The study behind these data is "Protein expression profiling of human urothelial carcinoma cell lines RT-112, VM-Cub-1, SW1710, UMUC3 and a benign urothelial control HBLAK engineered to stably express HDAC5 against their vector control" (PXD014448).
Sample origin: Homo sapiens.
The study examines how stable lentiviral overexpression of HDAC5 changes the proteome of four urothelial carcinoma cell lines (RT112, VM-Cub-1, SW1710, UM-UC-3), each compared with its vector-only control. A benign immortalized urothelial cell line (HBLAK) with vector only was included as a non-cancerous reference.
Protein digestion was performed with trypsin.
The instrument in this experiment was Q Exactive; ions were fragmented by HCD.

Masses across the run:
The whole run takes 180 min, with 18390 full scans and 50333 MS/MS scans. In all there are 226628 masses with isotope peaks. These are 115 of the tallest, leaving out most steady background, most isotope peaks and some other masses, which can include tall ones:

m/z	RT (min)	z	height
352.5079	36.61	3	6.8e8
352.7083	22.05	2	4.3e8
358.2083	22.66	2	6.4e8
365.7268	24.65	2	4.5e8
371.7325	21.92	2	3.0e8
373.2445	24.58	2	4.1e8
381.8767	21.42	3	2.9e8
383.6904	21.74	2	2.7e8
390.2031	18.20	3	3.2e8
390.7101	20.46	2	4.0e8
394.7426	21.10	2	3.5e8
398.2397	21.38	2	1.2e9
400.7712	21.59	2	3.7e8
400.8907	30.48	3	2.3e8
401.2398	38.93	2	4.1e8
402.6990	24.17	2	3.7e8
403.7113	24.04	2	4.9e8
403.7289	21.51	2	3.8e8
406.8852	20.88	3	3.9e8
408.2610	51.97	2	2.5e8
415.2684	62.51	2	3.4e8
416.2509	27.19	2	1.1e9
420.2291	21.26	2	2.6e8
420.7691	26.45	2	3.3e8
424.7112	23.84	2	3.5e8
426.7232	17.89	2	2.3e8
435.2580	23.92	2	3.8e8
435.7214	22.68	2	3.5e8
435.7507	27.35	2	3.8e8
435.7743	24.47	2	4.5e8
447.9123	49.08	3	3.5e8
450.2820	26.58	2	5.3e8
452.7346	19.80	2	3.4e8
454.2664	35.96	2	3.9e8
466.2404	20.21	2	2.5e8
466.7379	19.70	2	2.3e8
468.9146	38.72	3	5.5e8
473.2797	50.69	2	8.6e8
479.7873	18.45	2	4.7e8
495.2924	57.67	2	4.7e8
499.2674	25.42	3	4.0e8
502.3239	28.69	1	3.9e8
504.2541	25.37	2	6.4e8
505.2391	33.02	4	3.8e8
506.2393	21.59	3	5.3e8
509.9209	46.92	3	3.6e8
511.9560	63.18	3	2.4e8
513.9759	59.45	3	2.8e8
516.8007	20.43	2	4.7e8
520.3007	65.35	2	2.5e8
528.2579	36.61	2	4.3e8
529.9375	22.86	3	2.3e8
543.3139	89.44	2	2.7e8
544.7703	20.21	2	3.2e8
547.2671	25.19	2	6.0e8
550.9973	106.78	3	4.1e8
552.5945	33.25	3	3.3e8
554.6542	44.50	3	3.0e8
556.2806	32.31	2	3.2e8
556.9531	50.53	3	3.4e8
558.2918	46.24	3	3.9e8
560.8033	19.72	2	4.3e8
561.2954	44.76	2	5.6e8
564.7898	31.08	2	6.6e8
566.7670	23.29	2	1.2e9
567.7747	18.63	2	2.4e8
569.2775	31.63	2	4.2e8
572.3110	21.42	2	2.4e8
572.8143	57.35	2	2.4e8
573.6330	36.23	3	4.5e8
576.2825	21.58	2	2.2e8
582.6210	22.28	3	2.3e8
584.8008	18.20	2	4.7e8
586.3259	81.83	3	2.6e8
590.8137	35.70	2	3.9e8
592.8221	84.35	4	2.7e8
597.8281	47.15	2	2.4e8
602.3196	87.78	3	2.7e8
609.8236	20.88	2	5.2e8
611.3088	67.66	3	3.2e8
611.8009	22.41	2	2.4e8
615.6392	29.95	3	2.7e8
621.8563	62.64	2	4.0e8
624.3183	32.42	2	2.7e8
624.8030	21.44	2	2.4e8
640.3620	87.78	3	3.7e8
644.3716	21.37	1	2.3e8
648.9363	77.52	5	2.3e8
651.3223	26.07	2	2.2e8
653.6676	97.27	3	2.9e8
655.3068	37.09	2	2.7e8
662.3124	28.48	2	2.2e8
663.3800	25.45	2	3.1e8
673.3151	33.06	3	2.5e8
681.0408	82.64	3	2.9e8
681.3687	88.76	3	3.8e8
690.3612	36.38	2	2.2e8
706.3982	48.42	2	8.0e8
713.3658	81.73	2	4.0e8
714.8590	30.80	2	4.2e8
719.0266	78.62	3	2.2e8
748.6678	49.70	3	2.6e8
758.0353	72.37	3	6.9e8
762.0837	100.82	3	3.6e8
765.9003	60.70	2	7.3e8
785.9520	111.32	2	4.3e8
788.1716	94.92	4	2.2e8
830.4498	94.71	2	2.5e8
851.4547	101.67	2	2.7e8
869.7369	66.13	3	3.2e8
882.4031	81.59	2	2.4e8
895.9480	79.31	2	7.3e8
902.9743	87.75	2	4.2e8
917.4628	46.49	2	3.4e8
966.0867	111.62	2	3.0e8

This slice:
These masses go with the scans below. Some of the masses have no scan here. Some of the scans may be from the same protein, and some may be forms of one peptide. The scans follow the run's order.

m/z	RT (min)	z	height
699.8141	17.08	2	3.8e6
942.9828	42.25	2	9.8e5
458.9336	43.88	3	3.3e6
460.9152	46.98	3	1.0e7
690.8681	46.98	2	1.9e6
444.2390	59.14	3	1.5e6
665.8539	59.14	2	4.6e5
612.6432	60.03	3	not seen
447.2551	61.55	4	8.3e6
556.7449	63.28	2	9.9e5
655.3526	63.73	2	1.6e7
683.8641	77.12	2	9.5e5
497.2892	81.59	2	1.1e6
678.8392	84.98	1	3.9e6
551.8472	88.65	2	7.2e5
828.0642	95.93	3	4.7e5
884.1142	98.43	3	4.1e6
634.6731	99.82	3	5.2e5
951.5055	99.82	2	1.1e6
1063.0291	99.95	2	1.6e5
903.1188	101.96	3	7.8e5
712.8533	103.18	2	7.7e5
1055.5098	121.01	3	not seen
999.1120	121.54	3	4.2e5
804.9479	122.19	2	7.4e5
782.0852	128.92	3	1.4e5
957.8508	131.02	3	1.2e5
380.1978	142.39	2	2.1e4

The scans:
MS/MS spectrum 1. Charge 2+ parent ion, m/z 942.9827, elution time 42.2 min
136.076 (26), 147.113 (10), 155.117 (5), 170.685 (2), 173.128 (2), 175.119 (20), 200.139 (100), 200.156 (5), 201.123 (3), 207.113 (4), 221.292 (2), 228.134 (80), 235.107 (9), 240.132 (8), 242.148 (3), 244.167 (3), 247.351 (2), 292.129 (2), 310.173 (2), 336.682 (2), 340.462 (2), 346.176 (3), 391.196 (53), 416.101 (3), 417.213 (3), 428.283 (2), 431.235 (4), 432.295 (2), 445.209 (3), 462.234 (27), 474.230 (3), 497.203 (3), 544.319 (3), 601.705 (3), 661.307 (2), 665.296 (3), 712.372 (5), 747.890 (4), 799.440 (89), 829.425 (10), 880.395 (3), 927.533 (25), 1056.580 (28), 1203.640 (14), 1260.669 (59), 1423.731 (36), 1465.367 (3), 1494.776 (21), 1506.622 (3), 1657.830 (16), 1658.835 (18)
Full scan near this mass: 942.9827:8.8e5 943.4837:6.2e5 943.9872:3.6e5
Assignment: LNYAENLLRHKENDR, probability 40%
Source protein: Acetoacetyl-CoA synthetase (AACS, Q86V21), if the peptide is right
Peak labels:
- immonium Y, 136.076
- y1, 175.119
- a2, 200.139
- int(YA-CO), 207.113
- b2, 228.134
- int(YA), 235.107
- b3, 391.196
- b4-NH3, 445.209
- b4, 462.234
- y11(2+), 712.372
- y12(2+), 747.890
- y13(2+), 829.425
- y11, 1423.731
- y12, 1494.776
- y13, 1657.830
- y13 iso1, 1658.835

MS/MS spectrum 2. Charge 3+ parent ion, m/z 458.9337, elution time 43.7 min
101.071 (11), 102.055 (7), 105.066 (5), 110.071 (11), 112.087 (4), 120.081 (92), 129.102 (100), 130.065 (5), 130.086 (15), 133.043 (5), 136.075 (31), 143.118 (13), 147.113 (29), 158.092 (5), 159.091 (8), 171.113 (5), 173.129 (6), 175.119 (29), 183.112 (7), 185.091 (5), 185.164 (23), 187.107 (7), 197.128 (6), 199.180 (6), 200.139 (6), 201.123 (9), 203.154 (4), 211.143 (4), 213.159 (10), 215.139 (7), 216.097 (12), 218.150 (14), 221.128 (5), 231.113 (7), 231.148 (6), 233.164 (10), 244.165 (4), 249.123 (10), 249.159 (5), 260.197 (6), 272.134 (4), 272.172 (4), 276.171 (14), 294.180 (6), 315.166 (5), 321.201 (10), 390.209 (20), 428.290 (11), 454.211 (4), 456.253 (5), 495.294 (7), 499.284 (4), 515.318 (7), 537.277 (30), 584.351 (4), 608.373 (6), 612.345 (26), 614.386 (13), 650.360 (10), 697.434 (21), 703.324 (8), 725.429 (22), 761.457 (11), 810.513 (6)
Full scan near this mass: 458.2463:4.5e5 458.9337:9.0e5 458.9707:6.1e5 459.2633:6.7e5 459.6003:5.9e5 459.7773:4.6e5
Assignment: LRGEVGLLFTNR, probability 99%
Source protein: mRNA turnover protein 4 homolog (MRTO4, Q9UKD2)
Peak labels:
- immonium E, 102.055
- immonium R-NH3, 112.087
- immonium F, 120.081
- y1-NH3, 158.092
- y1, 175.119
- y2-NH3, 272.134
- y3, 390.209
- b4, 456.253
- y4, 537.277
- a6, 584.351
- b6, 612.345
- y5, 650.360
- a7, 697.434
- b7, 725.429

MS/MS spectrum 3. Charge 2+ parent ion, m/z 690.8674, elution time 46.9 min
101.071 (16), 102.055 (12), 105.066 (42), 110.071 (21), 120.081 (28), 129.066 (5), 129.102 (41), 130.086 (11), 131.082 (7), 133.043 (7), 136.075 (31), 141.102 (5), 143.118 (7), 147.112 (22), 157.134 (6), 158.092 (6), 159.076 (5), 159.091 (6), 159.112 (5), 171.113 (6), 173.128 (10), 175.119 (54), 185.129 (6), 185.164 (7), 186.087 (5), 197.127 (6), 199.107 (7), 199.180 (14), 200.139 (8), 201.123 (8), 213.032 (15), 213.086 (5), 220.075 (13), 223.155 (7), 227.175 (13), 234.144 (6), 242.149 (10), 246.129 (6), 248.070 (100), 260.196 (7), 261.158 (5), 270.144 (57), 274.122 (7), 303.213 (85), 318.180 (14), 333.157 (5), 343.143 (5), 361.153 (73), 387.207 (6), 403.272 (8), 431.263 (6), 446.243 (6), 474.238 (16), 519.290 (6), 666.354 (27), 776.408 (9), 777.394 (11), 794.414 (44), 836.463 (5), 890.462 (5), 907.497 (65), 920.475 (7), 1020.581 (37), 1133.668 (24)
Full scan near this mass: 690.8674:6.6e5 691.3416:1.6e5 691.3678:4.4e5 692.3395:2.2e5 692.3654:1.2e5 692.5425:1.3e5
Assignment: SC[Carbamidomethyl]LLLQFTDKR, probability 99%
Source protein: Ras-related protein Rab-2A (RAB2A, P61019) (or a close relative)
Peak labels:
- immonium Q, 101.071
- immonium F, 120.081
- immonium C(cam), 133.043
- y1-NH3, 158.092
- y1, 175.119
- int(LL-CO), 199.180
- a2, 220.075
- int(LL), 227.175
- int(LQ), 242.149
- int(C[Carbamidomethyl]L-CO), 246.129
- b2, 248.070
- int(C[Carbamidomethyl]L), 274.122
- y2, 303.213
- a3, 333.157
- b3-H2O, 343.143
- b3, 361.153
- int(C[Carbamidomethyl]LL), 387.207
- a4, 446.243
- b4, 474.238
- y4, 519.290
- y5, 666.354
- y6-H2O, 776.408
- y6-NH3, 777.394
- y6, 794.414
- y7, 907.497
- y8, 1020.581
- y9, 1133.668

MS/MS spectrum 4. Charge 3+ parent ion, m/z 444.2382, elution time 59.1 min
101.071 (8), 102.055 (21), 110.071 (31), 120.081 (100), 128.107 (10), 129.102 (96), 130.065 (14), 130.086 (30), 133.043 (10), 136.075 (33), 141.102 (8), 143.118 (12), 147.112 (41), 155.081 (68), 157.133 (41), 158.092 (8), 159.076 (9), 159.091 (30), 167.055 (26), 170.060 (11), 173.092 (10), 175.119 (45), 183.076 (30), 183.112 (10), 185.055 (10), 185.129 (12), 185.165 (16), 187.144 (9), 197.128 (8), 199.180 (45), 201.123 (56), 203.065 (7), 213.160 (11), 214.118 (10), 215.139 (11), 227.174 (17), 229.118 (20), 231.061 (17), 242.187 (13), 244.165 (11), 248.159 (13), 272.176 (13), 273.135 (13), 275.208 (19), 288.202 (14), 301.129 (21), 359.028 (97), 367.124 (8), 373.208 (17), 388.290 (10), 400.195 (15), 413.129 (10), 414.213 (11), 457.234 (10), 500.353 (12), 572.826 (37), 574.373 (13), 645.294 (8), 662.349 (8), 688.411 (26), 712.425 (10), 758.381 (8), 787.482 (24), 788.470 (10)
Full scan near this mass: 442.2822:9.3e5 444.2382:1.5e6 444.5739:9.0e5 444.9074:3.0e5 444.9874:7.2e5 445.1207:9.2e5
Assignment: EADDIVNWLKK, probability 99%
Source protein: Protein disulfide-isomerase (P4HB, P07237)
Peak labels:
- a1, 102.055
- y1-H2O, 129.102
- y1-NH3, 130.086
- y1, 147.112
- immonium W, 159.091
- a2, 173.092
- b2-H2O, 183.076
- y2, 275.208
- y3, 388.290
- b4-H2O, 413.129
- y4, 574.373
- y5, 688.411
- y6, 787.482

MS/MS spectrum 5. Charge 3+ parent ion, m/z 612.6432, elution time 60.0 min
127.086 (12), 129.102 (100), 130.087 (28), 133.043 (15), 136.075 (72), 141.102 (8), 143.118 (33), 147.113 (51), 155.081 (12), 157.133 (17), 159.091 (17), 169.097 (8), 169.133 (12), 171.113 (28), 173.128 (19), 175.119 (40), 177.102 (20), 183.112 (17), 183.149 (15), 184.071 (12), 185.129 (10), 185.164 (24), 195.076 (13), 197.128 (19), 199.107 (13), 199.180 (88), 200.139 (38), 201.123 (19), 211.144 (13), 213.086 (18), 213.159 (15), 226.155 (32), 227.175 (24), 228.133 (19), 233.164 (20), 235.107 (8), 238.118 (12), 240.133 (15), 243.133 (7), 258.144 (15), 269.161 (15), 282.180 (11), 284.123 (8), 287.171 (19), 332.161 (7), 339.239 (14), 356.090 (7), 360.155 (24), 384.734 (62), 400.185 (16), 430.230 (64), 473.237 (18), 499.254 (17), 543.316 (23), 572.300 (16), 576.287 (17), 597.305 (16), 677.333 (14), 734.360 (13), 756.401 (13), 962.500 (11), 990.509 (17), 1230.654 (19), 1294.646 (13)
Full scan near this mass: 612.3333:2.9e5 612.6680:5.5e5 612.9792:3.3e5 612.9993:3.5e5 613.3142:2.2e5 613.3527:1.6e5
Assignment: KEGSGLGFSVAGGTDVEPK as its M+1 isotope, probability 45%
Source protein: PDZ domain-containing protein 2 (PDZD2, O15018), if the peptide is right
Peak labels:
- y1-H2O, 129.102
- y1-NH3, 130.087
- y1, 147.113
- y2-H2O, 226.155
- b2-H2O, 240.133
- b2, 258.144
- a3, 287.171
- b10-NH3(2+), 473.237
- b6, 572.300
- b10, 962.500

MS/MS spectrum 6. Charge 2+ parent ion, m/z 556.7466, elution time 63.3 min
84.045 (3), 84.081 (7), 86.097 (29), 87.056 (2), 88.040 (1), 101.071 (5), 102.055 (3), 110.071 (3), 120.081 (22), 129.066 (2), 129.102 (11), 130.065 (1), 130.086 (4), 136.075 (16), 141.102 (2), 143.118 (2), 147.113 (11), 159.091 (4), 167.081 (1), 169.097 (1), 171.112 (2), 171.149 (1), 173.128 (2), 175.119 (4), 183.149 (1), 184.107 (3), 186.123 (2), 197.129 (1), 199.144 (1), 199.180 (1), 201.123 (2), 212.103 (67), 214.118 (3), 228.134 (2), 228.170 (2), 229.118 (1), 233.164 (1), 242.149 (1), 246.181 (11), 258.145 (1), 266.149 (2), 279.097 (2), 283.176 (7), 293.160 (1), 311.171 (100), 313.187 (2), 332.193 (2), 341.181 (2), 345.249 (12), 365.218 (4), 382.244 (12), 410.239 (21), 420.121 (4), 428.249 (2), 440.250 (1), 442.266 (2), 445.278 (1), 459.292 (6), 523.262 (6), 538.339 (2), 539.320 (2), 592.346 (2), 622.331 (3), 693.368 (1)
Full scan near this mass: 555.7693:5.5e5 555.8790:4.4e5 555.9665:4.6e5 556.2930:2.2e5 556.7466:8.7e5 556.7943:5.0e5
Assignment: C[Pyro-carbamidomethyl]EFAVGYQR, probability 30%
Source protein: Leucine--tRNA ligase, cytoplasmic (LARS1, Q9P2J5), if the peptide is right
Peak labels:
- immonium E-H2O, 84.045
- immonium Q, 101.071
- immonium E, 102.055
- immonium F, 120.081
- immonium Y, 136.075
- y1, 175.119
- b3, 420.121
- y4, 523.262
- y5, 622.331
- y6, 693.368

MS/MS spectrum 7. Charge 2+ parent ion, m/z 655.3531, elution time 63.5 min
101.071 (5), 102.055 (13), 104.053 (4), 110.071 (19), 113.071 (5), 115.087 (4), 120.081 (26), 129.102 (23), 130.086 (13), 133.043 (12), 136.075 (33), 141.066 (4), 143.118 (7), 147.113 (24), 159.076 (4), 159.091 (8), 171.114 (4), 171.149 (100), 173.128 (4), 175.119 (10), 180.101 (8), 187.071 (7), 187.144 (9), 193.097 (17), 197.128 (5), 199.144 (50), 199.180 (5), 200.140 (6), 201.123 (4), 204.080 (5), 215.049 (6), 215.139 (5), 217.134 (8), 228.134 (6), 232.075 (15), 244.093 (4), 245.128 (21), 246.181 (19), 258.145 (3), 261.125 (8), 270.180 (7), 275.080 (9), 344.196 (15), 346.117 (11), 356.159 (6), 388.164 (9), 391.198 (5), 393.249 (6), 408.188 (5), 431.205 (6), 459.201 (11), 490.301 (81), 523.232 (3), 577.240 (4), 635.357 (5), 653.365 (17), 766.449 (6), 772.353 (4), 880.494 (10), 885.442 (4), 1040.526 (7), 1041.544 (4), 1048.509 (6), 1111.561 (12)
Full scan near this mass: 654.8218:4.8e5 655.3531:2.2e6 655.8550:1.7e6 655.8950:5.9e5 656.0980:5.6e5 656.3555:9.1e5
Assignment: VVAC[Carbamidomethyl]NLYPFVK, probability 99%
Source protein: Bifunctional purine biosynthesis protein ATIC (ATIC, P31939)
Peak labels:
- immonium F, 120.081
- y1-H2O, 129.102
- y1-NH3, 130.086
- immonium C(cam), 133.043
- immonium Y, 136.075
- int(VA-CO), 143.118
- y1, 147.113
- int(VA), 171.114
- a2, 171.149
- b2, 199.144
- int(NL-CO), 200.140
- int(AC[Carbamidomethyl]-CO), 204.080
- int(PF-CO), 217.134
- int(NL), 228.134
- int(AC[Carbamidomethyl]), 232.075
- int(PF), 245.128
- y2, 246.181
- int(YP), 261.125
- b3, 270.180
- int(C[Carbamidomethyl]N), 275.080
- int(PFV), 344.196
- int(AC[Carbamidomethyl]N), 346.117
- int(C[Carbamidomethyl]NL), 388.164
- int(NLY), 391.198
- y3, 393.249
- int(AC[Carbamidomethyl]NL), 459.201
- y4, 490.301
- y5, 653.365
- y6, 766.449
- y7, 880.494
- y8, 1040.526
- y9, 1111.561

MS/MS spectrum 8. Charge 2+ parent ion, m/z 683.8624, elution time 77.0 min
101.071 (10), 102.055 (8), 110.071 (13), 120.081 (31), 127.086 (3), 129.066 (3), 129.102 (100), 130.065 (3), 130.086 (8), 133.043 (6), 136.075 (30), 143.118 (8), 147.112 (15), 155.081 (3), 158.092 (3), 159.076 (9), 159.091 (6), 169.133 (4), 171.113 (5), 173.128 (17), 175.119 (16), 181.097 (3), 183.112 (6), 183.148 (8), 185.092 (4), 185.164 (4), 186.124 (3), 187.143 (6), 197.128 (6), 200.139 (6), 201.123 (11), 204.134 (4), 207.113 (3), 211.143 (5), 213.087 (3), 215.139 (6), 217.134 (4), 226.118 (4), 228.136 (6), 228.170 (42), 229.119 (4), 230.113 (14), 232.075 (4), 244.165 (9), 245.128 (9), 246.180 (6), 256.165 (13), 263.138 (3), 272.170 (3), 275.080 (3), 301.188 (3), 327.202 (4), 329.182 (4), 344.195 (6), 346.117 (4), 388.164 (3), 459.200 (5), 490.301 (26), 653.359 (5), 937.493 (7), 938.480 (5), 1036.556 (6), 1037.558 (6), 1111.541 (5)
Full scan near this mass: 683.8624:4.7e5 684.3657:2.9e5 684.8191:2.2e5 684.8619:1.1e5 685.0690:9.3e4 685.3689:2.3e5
Against scan 7, the neutral mass is about 57.02 Da heavier. Shared peaks include that scan's y1, y2, y4 and y5. Moved by the same mass: scan 7's b2 to 256.165, b3 to 327.202.
Assignment: [Carbamidomethyl]-VVAC[Carbamidomethyl]NLYPFVK, probability 75%
Source protein: Bifunctional purine biosynthesis protein ATIC (ATIC, P31939), if the peptide is right
Peak labels:
- immonium F, 120.081
- a1, 129.102
- y1-NH3, 130.086
- immonium C(cam), 133.043
- immonium Y, 136.075
- int(VA-CO), 143.118
- y1, 147.112
- int(VA), 171.113
- int(PF-CO), 217.134
- a2, 228.170
- int(AC[Carbamidomethyl]), 232.075
- int(PF), 245.128
- y2, 246.180
- b2, 256.165
- int(C[Carbamidomethyl]N), 275.080
- b3, 327.202
- int(PFV), 344.195
- int(AC[Carbamidomethyl]N), 346.117
- int(C[Carbamidomethyl]NL), 388.164
- int(AC[Carbamidomethyl]NL), 459.200
- y4, 490.301
- y5, 653.359

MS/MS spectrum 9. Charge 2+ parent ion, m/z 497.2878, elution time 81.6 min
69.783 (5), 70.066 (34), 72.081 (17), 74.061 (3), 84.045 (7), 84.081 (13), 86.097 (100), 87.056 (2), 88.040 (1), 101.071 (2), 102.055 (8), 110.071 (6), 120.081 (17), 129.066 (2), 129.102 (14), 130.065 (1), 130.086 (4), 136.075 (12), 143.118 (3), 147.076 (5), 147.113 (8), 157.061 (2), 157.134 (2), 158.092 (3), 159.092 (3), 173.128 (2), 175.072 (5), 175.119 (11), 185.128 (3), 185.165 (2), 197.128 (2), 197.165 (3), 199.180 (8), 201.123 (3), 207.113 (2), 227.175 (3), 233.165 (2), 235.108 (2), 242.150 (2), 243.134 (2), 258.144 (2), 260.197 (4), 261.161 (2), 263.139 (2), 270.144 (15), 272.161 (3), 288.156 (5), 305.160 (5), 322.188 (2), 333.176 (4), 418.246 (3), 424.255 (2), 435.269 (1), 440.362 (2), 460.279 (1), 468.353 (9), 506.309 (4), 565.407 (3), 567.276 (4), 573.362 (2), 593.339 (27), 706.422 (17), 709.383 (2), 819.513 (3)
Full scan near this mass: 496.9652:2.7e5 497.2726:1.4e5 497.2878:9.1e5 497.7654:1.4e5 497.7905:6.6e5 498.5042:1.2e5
Assignment: SSLISALFR, probability 99%
Source protein: ATP-binding cassette sub-family C member 4 (ABCC4, O15439)
Peak labels:
- immonium L/I, 86.097
- immonium F, 120.081
- a2, 147.076
- b2-H2O, 157.061
- int(AL-CO), 157.134
- y1-NH3, 158.092
- int(SL-CO), 173.128
- b2, 175.072
- y1, 175.119
- int(AL), 185.128
- int(LI-CO), 199.180
- int(SL), 201.123
- int(LI), 227.175
- int(LF-CO), 233.165
- int(LF), 261.161
- b3-H2O, 270.144
- int(ISA), 272.161
- b3, 288.156
- y2-NH3, 305.160
- y2, 322.188
- y3-NH3, 418.246
- y3, 435.269
- y4, 506.309
- y5, 593.339
- y6, 706.422
- y7, 819.513

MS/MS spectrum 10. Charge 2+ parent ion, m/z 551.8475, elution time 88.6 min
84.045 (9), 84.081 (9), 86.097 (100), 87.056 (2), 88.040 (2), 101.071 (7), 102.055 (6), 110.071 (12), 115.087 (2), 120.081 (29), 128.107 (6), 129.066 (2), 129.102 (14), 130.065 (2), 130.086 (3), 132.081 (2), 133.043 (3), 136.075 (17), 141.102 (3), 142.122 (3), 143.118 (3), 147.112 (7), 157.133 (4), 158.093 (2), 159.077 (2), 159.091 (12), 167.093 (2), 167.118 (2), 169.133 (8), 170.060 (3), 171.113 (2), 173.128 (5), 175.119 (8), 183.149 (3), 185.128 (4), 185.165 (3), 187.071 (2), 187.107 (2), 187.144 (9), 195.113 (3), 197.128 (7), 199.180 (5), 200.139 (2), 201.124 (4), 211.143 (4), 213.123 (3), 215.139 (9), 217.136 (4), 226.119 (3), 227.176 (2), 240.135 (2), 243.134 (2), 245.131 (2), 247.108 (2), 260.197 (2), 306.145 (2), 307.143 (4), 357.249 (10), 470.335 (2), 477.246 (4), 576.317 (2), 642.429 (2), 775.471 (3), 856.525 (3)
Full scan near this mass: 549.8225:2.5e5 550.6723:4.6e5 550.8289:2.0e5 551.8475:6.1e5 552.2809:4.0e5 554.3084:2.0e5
Assignment: ITIAAYLPLK, probability 99%
Source protein: Nuclear pore membrane glycoprotein 210 (NUP210, Q8TEM1)
Peak labels:
- immonium K-NH3, 84.081
- immonium L/I, 86.097
- y1-H2O, 129.102
- y1-NH3, 130.086
- immonium Y, 136.075
- y1, 147.112
- int(IA-CO), 157.133
- int(LP-CO), 183.149
- int(IA), 185.128
- a2, 187.144
- b2-H2O, 197.128
- int(LP), 211.143
- b2, 215.139
- y2, 260.197
- int(AAY), 306.145
- y3, 357.249
- y4, 470.335
- y7, 775.471

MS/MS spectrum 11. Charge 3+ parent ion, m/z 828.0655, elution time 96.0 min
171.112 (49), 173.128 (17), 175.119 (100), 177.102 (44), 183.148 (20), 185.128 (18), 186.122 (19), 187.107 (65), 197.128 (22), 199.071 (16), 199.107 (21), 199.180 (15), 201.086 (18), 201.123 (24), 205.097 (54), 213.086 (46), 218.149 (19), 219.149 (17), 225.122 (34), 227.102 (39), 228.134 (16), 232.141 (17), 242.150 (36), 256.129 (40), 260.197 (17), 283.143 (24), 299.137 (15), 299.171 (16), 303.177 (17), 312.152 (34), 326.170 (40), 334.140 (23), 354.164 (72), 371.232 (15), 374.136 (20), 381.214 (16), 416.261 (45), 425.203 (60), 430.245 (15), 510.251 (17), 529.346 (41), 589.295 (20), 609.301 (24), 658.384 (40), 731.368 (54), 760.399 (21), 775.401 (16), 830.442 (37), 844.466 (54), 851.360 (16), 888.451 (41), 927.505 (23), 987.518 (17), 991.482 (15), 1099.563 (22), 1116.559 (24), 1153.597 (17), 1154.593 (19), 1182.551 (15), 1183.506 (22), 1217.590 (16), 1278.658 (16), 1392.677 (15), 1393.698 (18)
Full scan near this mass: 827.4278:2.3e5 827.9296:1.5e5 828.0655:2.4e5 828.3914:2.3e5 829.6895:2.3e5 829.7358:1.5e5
Assignment: not identified

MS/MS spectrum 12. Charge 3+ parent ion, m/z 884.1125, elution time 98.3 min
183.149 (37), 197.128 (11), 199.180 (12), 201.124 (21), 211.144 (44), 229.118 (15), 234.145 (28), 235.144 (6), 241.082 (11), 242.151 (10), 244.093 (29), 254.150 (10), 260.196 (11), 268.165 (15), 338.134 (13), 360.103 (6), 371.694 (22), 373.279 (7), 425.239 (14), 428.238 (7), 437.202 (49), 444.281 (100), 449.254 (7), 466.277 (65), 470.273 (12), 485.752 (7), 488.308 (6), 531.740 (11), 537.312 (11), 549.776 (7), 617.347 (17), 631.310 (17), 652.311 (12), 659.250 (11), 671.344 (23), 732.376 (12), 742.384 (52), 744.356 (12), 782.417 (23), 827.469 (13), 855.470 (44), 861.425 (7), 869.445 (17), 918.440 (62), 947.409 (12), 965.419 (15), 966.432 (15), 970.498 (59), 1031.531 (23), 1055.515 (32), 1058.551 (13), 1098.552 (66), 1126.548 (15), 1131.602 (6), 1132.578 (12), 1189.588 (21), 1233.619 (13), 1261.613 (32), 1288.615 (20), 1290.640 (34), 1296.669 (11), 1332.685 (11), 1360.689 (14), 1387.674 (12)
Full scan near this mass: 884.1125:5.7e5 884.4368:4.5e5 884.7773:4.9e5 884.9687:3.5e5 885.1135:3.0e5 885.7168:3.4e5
Assignment: RAEISNAIDQYVTGTIGEDEDLIK, probability 99%
Source protein: Bifunctional purine biosynthesis protein ATIC (ATIC, P31939)
Peak labels:
- int(IS), 201.124
- int(ID), 229.118
- int(DQ), 244.093
- y2, 260.196
- int(DED), 360.103
- b7(2+), 371.694
- y3, 373.279
- b8(2+), 428.238
- b4, 470.273
- b9(2+), 485.752
- y4, 488.308
- b10(2+), 549.776
- y5, 617.347
- b11(2+), 631.310
- b6, 671.344
- y6, 732.376
- b7, 742.384
- a8, 827.469
- b8, 855.470
- y7, 861.425
- y8, 918.440
- b9, 970.498
- y9, 1031.531
- b10, 1098.552
- y10, 1132.578
- y11, 1189.588
- a11, 1233.619
- b11, 1261.613
- y12, 1290.640
- a12, 1332.685
- b12, 1360.689
Probable co-eluting peptide: GLPLVDDGGWNTVPISK/2 at m/z 884.47, with y2 234.145, b3 268.165, y4 444.281, y12 1288.615, y13 1387.674

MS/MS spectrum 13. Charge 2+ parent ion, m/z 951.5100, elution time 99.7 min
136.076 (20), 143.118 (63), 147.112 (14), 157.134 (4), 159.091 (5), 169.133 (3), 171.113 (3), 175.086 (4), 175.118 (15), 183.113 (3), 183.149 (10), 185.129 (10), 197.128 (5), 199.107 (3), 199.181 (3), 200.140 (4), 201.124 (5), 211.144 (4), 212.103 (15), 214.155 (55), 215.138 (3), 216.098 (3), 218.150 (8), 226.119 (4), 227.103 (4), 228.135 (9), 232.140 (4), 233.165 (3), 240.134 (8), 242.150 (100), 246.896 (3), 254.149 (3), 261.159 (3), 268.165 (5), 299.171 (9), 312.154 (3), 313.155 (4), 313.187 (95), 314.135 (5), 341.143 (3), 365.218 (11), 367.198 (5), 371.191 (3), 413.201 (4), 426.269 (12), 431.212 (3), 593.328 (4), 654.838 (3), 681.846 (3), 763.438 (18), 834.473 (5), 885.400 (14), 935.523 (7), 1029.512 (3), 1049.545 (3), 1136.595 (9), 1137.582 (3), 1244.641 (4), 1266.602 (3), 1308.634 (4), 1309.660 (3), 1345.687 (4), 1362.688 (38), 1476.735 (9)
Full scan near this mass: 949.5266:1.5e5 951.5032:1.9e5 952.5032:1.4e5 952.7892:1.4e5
Assignment: [Carbamidomethyl]-LAALNPESNTAGLDIFAK, probability 90%
Source protein: Chloride intracellular channel protein 1 (CLIC1, O00299)
Peak labels:
- a1, 143.118
- y1, 147.112
- int(AL-CO), 157.134
- b1, 171.113
- int(AL), 185.129
- int(PE-CO), 199.107
- y2-H2O, 200.140
- y2-NH3, 201.124
- int(NP), 212.103
- a2, 214.155
- int(NT), 216.098
- y2, 218.150
- int(PE), 227.103
- int(LN), 228.135
- int(IF-CO), 233.165
- b2, 242.150
- int(IF), 261.159
- int(ALN), 299.171
- b3, 313.187
- int(PES), 314.135
- int(NPE), 341.143
- y3, 365.218
- b4, 426.269
- y5, 593.328
- y13(2+), 681.846
- y7, 763.438
- y8, 834.473
- y9, 935.523
- y10, 1049.545
- y11, 1136.595
- b13, 1309.660
- y13, 1362.688
- y14, 1476.735

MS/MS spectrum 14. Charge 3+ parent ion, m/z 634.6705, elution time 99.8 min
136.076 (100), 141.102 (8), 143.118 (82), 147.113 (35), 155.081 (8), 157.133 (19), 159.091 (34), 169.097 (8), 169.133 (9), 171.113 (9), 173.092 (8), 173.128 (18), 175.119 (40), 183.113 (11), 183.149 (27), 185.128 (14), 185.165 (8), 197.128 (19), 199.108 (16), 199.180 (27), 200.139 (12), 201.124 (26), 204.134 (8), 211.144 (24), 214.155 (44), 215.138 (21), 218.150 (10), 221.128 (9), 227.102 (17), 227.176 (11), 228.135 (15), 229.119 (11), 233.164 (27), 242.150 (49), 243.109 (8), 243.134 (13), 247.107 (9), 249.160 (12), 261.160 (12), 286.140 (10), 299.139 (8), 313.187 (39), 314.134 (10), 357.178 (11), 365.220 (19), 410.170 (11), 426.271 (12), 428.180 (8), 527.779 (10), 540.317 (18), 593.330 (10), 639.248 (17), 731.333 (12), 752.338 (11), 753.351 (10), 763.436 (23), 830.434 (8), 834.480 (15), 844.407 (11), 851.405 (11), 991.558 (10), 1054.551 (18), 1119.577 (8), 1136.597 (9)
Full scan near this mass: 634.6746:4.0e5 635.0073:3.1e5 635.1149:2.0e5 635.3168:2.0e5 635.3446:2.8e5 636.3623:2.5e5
Same neutral mass as scan 13, at another charge and at about the same time. Recurring here: scan 13's b4, y1, y2, y3, y5, y7, y8 and y11.
Assignment: [Carbamidomethyl]-LAALNPESNTAGLDIFAK, probability 90%
Source protein: Chloride intracellular channel protein 1 (CLIC1, O00299)
Peak labels:
- a1, 143.118
- y1, 147.113
- b1, 171.113
- y3(2+), 183.113
- y2-H2O, 200.139
- y2-NH3, 201.124
- a2, 214.155
- y2, 218.150
- b2, 242.150
- int(GLD), 286.140
- b3, 313.187
- int(PES), 314.134
- int(AGLD), 357.178
- y3, 365.220
- b4, 426.271
- int(NPES), 428.180
- b5, 540.317
- y5, 593.330
- y7, 763.436
- y8, 834.480
- y11-NH3, 1119.577
- y11, 1136.597

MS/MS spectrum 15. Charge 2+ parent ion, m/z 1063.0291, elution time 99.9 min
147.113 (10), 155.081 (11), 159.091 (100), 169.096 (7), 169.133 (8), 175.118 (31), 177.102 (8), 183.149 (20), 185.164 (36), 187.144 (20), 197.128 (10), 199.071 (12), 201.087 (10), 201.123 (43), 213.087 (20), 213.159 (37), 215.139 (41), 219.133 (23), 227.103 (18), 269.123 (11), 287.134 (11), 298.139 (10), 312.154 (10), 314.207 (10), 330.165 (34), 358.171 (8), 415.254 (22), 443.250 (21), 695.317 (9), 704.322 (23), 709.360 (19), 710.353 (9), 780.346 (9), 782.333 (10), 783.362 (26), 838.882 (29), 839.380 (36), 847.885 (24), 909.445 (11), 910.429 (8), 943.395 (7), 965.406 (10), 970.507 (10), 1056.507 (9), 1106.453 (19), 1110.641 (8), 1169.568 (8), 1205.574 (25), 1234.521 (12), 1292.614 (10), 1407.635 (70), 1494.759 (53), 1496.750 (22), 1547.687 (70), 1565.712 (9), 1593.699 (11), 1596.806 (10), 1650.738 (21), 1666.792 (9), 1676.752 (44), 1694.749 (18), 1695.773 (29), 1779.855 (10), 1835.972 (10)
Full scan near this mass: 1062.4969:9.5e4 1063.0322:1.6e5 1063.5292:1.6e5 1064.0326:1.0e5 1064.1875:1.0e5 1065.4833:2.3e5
Assignment: LTDIQYGREESDWTIVLS, probability 99%
Source protein: Branched-chain-amino-acid aminotransferase, cytosolic (BCAT1, P54687)
Peak labels:
- immonium W, 159.091
- int(IV-CO), 185.164
- a2, 187.144
- b2-H2O, 197.128
- y2-H2O, 201.123
- int(IV), 213.159
- b2, 215.139
- y2, 219.133
- b3-H2O, 312.154
- int(TIV), 314.207
- b3, 330.165
- a4, 415.254
- b4, 443.250
- b12-H2O(2+), 695.317
- b12(2+), 704.322
- b14-H2O(2+), 838.882
- b14-H2O(2+) iso1, 839.380
- b14(2+), 847.885
- b10, 1205.574
- b11, 1292.614
- b12, 1407.635
- b14-H2O, 1676.752
- b14, 1694.749

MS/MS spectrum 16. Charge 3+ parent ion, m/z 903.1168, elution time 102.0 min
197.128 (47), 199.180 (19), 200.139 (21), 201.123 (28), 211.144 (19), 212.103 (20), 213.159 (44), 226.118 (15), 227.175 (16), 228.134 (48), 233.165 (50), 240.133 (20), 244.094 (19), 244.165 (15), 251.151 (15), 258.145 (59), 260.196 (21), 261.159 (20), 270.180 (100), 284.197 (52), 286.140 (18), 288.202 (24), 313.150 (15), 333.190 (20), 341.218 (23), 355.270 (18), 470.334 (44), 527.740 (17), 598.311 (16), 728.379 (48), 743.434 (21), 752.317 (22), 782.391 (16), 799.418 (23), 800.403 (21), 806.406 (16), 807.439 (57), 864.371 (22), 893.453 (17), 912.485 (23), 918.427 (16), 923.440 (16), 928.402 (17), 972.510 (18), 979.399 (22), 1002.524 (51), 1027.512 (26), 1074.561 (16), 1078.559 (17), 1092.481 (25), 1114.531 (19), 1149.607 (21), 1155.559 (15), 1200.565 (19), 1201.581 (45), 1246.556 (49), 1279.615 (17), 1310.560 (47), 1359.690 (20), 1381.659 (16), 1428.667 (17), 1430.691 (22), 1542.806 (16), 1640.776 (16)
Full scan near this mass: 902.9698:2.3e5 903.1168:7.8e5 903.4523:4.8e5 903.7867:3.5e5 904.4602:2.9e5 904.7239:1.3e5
Assignment: not identified

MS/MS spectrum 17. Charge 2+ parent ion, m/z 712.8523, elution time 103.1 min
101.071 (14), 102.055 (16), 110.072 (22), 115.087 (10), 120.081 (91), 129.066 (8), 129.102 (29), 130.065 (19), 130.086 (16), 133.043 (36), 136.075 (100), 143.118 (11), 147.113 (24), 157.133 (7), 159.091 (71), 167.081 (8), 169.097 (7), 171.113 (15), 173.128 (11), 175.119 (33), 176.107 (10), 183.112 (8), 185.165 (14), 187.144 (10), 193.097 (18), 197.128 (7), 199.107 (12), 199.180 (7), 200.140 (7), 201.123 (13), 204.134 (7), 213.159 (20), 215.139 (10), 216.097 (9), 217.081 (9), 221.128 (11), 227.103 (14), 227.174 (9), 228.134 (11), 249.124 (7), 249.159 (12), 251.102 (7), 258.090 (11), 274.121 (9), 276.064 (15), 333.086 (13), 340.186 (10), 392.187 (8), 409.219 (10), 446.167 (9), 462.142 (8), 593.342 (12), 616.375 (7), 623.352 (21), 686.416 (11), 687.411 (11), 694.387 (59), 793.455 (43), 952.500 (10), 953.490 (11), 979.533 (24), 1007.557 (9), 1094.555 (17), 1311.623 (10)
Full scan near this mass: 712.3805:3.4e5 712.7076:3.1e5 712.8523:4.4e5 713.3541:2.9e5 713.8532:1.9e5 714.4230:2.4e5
Assignment: LGC[Carbamidomethyl]DWVATIFSR, probability 99%
Source protein: Ubiquitin-associated and SH3 domain-containing protein B (UBASH3B, Q8TF42)
Peak labels:
- immonium F, 120.081
- immonium C(cam), 133.043
- a2, 143.118
- immonium W, 159.091
- b2, 171.113
- y1, 175.119
- int(GC[Carbamidomethyl]D), 333.086
- y3-NH3, 392.187
- y3, 409.219
- b4, 446.167
- int(C[Carbamidomethyl]DW), 462.142
- y5, 623.352
- y6, 694.387
- y7, 793.455
- y8, 979.533
- y9, 1094.555
- y11, 1311.623

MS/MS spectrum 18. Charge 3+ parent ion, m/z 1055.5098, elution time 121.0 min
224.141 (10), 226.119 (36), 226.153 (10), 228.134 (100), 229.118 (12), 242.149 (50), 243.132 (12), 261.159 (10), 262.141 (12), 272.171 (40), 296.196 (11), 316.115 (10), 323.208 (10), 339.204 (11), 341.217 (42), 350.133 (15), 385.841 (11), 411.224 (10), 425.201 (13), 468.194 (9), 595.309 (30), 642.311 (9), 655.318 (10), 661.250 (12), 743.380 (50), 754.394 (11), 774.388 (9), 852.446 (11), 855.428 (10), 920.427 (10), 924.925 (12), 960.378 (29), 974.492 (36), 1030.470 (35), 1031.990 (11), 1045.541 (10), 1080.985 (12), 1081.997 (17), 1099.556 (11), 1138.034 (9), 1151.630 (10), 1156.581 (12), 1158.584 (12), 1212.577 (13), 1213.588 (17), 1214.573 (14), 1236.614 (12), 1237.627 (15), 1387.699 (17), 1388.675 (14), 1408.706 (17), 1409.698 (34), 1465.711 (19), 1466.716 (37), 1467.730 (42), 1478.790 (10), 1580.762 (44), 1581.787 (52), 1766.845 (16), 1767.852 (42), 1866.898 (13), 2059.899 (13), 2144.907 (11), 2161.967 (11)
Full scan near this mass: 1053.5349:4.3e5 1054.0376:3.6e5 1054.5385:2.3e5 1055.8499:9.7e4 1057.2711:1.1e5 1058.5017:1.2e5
Assignment: INLSSDFLITPDFYWDRENLEGLYDK as its M+1 isotope, probability 65%
Source protein: Required for meiotic nuclear division protein 1 homolog (RMND1, Q9NWS8), if the peptide is right
Peak labels:
- b2, 228.134
- y2, 262.141
- b3-H2O, 323.208
- b3, 341.217
- int(SDF), 350.133
- b4-NH3, 411.224
- y3, 425.201
- y5, 595.309
- y16(2+), 1030.470
- y17(2+), 1080.985
- y10, 1236.614
- y10 iso1, 1237.627
- y16, 2059.899

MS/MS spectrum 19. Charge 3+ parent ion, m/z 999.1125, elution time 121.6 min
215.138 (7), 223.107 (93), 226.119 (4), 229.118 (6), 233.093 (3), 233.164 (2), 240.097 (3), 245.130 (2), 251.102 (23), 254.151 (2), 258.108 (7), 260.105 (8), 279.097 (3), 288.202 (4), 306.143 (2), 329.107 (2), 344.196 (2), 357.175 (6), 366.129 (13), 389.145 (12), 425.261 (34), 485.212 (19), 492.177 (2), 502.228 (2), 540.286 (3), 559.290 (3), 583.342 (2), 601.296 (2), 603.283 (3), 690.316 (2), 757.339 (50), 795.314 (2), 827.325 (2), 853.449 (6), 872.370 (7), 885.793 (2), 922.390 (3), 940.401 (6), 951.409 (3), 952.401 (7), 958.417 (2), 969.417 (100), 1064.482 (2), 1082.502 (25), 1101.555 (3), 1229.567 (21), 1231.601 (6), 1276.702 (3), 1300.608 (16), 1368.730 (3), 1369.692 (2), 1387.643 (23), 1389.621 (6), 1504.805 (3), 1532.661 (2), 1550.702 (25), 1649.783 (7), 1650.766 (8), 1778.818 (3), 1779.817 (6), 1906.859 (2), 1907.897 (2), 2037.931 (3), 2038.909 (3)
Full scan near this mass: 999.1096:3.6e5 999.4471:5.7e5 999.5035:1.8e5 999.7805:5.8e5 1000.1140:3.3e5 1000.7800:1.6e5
Assignment: SYDSGSFTIMQEVYSAFLPDGC[Carbamidomethyl]DHLR, probability 99%
Source protein: Gem-associated protein 5 (GEMIN5, Q8TEQ6)
Peak labels:
- int(TI), 215.138
- a2, 223.107
- int(EV), 229.118
- b2-H2O, 233.093
- int(QE-H2O), 240.097
- int(IM), 245.130
- b2, 251.102
- int(QE), 258.108
- int(MQ), 260.105
- int(YD), 279.097
- y2, 288.202
- int(SAF), 306.143
- int(QEV), 357.175
- b3, 366.129
- int(MQE), 389.145
- y3, 425.261
- y8(2+), 485.212
- b5-H2O, 492.177
- int(IMQE), 502.228
- y4, 540.286
- y6, 757.339
- b8-H2O, 827.325
- y7, 872.370
- b9-H2O, 940.401
- y8-H2O, 951.409
- y8-NH3, 952.401
- b9, 958.417
- y8, 969.417
- y9-H2O, 1064.482
- y9, 1082.502
- y10, 1229.567
- y11, 1300.608
- y12, 1387.643
- y13, 1550.702
- y14, 1649.783
- y15, 1778.818
- y15 iso1, 1779.817
- y16, 1906.859
- y17, 2037.931

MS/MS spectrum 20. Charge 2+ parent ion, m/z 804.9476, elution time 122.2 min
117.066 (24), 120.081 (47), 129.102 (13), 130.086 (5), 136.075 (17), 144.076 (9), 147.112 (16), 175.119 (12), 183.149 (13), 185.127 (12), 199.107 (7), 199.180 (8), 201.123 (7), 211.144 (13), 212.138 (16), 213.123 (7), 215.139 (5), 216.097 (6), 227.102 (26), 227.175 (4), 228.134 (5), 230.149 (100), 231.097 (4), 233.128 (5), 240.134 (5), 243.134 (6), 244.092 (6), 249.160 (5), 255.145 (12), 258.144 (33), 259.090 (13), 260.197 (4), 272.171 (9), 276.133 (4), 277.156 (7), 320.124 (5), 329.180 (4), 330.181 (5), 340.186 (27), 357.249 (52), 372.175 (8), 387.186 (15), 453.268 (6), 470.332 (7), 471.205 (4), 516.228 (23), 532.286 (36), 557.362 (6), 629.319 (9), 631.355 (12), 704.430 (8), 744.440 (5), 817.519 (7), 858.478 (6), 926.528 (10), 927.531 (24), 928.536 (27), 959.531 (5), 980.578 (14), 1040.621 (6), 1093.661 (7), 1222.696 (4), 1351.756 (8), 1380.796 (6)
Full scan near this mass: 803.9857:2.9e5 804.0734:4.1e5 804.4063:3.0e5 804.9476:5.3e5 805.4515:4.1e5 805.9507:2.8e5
Assignment: [Carbamidomethyl]-SLEEIYLFSLPIK, probability 70%
Source protein: Small ribosomal subunit protein uS5 (RPS2, P15880), if the peptide is right
Peak labels:
- a1, 117.066
- immonium F, 120.081
- y1-H2O, 129.102
- y1-NH3, 130.086
- immonium Y, 136.075
- y1, 147.112
- int(LP-CO), 183.149
- int(SL), 201.123
- int(LP), 211.144
- int(LE-CO), 215.139
- a2, 230.149
- int(EE-CO), 231.097
- b2-H2O, 240.134
- int(LE), 243.134
- int(IY-CO), 249.160
- b2, 258.144
- int(EE), 259.090
- y2, 260.197
- int(IY), 277.156
- y3, 357.249
- int(LEE), 372.175
- b3, 387.186
- y4, 470.332
- b4, 516.228
- y5, 557.362
- y6, 704.430
- y7, 817.519
- y8, 980.578
- y9, 1093.661
- y10, 1222.696
- y11, 1351.756

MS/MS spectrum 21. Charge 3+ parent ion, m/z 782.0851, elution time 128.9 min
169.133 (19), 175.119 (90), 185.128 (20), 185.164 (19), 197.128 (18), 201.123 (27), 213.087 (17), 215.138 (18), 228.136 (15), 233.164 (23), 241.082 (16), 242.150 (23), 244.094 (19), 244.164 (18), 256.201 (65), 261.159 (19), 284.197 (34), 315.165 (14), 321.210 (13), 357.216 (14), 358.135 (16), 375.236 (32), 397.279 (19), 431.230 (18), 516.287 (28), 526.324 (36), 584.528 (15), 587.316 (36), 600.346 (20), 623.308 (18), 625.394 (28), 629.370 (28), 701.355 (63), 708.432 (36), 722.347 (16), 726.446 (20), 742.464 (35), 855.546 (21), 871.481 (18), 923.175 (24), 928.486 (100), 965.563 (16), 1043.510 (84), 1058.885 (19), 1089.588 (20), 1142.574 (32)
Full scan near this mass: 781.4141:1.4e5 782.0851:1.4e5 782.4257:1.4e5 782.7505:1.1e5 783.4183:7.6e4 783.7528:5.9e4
Assignment: [Carbamidomethyl]-LLLEVTYEAIVDGGINPDSLR, probability 70%
Source protein: Fatty acid synthase (FASN, P49327), if the peptide is right
Peak labels:
- y1, 175.119
- int(AI), 185.128
- int(VT), 201.123
- int(PD), 213.087
- int(IN), 228.136
- a2, 256.201
- b2, 284.197
- y3, 375.236
- b3, 397.279
- b4, 526.324
- y5, 587.316
- b5, 625.394
- y6, 701.355
- b6-H2O, 708.432
- b6, 726.446
- b7-H2O, 871.481
- y9, 928.486
- y10, 1043.510
- b9, 1089.588
- y11, 1142.574

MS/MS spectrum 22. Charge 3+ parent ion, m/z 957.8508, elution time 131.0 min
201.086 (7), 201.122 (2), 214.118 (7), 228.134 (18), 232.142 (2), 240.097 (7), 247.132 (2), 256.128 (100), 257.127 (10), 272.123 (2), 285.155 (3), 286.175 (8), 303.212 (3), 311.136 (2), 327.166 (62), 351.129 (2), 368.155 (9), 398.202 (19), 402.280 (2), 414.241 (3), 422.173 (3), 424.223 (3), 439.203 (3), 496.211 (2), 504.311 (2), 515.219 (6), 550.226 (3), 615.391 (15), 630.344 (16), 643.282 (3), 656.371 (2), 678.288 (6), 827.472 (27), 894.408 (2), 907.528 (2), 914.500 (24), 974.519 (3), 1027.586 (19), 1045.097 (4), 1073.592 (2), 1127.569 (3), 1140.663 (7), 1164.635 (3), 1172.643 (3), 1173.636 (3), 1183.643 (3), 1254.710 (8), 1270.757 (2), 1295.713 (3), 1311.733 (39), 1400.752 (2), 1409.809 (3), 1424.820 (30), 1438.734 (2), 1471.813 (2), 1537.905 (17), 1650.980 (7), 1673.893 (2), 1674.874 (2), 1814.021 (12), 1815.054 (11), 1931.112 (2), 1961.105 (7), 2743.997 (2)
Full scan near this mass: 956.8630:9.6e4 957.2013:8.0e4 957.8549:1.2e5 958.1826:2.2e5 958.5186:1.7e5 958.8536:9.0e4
Assignment: [Acetyl]-AAAAAEQQQFYLLLGNLLSPDNVVRK, probability 99%
Source protein: Importin-5 (IPO5, O00410)
Peak labels:
- int(AE), 201.086
- int(LS), 201.122
- int(NV), 214.118
- a3, 228.134
- b3, 256.128
- int(AAE), 272.123
- int(LGN), 285.155
- y2, 303.212
- int(FY), 311.136
- b4, 327.166
- b5, 398.202
- y3, 402.280
- y7(2+), 414.241
- int(FYL), 424.223
- y5, 615.391
- y12(2+), 656.371
- y7, 827.472
- y16(2+), 907.528
- y8, 914.500
- y9, 1027.586
- y18(2+), 1045.097
- y10, 1140.663
- y20-NH3(2+), 1164.635
- y11, 1254.710
- y12, 1311.733
- y13, 1424.820
- y14, 1537.905
- y15, 1650.980
- y17, 1961.105

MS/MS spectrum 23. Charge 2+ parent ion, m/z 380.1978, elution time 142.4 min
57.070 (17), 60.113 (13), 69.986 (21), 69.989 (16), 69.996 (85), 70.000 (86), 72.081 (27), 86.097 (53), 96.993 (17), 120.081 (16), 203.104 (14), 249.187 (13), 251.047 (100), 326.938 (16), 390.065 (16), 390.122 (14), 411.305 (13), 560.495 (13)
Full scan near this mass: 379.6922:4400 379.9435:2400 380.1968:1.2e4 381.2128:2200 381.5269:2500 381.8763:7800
Assignment: TTPSEPK, probability 60%
Source protein: Histone-lysine N-methyltransferase 2A (KMT2A, Q03164), if the peptide is right
Peak labels:
- b2, 203.104

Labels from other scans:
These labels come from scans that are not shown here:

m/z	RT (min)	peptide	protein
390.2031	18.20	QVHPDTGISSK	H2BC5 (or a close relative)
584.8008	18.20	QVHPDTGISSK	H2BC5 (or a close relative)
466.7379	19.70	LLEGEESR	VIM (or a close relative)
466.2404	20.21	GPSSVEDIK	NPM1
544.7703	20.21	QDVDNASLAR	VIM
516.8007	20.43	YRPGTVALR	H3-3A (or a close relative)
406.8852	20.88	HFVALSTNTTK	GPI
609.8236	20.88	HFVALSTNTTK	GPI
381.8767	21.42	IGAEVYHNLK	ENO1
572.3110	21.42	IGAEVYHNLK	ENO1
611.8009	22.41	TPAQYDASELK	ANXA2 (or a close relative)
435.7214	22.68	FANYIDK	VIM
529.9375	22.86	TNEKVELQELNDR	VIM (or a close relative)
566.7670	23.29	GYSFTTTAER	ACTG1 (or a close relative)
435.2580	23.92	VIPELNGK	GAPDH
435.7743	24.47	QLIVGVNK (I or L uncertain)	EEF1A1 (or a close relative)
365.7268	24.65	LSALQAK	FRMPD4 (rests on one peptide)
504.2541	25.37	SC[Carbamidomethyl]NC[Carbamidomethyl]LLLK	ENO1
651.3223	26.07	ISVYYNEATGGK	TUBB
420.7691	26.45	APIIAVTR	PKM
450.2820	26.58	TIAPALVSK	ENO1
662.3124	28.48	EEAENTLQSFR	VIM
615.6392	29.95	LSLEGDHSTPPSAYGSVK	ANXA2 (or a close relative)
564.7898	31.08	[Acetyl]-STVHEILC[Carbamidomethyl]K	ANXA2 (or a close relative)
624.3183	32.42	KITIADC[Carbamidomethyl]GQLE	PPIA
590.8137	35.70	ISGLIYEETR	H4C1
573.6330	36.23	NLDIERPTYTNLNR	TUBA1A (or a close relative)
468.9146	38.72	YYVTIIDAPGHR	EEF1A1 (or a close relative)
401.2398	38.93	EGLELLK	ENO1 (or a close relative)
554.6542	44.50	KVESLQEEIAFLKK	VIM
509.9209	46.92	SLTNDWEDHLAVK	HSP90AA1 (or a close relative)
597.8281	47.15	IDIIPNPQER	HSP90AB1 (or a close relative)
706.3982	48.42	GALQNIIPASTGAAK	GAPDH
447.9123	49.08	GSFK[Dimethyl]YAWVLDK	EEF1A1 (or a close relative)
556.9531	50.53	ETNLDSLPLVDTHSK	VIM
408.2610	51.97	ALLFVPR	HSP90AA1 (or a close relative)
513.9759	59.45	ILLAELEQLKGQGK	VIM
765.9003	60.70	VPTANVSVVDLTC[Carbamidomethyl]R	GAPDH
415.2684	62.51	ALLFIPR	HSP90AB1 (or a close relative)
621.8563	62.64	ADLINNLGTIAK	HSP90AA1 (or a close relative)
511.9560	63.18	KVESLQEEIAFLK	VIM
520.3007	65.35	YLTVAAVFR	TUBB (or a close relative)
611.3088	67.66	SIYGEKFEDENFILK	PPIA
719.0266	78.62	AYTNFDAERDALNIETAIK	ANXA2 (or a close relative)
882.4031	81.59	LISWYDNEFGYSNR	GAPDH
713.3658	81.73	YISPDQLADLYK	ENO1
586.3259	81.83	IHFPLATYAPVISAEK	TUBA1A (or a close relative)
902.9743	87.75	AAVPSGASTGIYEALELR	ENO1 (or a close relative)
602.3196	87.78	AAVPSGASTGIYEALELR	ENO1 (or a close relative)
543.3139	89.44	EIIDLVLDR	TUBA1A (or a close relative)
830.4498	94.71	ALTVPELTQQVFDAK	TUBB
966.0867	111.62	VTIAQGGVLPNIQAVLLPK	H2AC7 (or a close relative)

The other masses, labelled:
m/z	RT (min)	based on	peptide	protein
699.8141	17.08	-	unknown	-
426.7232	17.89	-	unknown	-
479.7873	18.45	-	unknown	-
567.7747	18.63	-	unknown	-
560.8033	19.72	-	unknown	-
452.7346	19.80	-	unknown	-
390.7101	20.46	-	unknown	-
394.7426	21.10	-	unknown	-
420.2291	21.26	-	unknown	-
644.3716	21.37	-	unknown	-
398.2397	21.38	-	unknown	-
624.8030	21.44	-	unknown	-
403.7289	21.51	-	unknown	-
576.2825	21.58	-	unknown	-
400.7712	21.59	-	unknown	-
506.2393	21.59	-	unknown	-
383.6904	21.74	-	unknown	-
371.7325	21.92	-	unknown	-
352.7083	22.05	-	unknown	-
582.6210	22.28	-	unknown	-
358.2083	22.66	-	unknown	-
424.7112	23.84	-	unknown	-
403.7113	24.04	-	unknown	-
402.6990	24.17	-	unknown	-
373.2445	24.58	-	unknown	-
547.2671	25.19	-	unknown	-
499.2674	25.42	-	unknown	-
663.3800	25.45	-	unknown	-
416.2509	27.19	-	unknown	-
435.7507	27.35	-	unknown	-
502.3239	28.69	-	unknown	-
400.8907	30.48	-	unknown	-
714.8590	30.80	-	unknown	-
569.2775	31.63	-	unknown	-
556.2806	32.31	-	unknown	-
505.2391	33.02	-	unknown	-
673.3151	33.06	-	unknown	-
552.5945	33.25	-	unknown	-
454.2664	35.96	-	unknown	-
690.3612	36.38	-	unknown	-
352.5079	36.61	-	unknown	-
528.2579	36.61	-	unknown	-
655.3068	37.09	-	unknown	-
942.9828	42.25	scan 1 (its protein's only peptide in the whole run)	LNYAENLLRHKENDR (only a guess)	AACS, if the peptide is right (rests on one peptide)
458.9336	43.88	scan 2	LRGEVGLLFTNR	MRTO4
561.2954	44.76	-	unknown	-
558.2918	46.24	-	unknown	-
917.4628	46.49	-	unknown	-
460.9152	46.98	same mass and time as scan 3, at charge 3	SC[Carbamidomethyl]LLLQFTDKR	RAB2A (or a close relative)
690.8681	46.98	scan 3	SC[Carbamidomethyl]LLLQFTDKR	RAB2A (or a close relative)
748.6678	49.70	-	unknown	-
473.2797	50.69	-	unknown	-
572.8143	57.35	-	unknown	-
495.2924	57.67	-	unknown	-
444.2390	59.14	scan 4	EADDIVNWLKK	P4HB
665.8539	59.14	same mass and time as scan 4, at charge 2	EADDIVNWLKK	P4HB
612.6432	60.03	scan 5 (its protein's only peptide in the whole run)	KEGSGLGFSVAGGTDVEPK as its M+1 isotope (only a guess)	PDZD2, if the peptide is right (rests on one peptide)
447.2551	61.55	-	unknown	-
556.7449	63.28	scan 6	C[Pyro-carbamidomethyl]EFAVGYQR (only a guess)	LARS1, if the peptide is right
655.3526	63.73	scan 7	VVAC[Carbamidomethyl]NLYPFVK	ATIC
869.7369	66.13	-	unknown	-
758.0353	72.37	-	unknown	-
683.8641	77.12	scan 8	[Carbamidomethyl]-VVAC[Carbamidomethyl]NLYPFVK (uncertain)	ATIC, if the peptide is right
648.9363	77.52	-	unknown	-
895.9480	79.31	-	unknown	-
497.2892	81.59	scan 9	SSLISALFR	ABCC4
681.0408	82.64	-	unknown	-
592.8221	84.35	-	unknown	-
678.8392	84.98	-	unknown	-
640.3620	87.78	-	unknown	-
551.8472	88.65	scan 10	ITIAAYLPLK	NUP210
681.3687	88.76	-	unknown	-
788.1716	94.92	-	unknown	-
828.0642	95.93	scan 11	unknown	-
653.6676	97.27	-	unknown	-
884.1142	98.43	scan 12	RAEISNAIDQYVTGTIGEDEDLIK	ATIC
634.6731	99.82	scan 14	[Carbamidomethyl]-LAALNPESNTAGLDIFAK	CLIC1
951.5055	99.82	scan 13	[Carbamidomethyl]-LAALNPESNTAGLDIFAK	CLIC1
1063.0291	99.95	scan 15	LTDIQYGREESDWTIVLS	BCAT1
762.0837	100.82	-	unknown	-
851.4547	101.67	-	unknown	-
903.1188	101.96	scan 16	unknown	-
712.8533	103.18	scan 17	LGC[Carbamidomethyl]DWVATIFSR	UBASH3B
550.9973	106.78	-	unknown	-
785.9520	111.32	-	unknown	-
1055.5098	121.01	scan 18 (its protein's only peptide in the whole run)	INLSSDFLITPDFYWDRENLEGLYDK as its M+1 isotope (uncertain)	RMND1, if the peptide is right (rests on one peptide)
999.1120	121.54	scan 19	SYDSGSFTIMQEVYSAFLPDGC[Carbamidomethyl]DHLR	GEMIN5
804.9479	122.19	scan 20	[Carbamidomethyl]-SLEEIYLFSLPIK (uncertain)	RPS2, if the peptide is right
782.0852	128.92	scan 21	[Carbamidomethyl]-LLLEVTYEAIVDGGINPDSLR (uncertain)	FASN, if the peptide is right
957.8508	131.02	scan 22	[Acetyl]-AAAAAEQQQFYLLLGNLLSPDNVVRK	IPO5
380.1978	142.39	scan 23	TTPSEPK (uncertain)	KMT2A, if the peptide is right

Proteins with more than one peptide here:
- Scans 7 and 12: 2 peptides of Bifunctional purine biosynthesis protein ATIC (ATIC, P31939). These scans cover residues 98-108 and 484-507 of its 592 residues. Scan 8 may belong here too.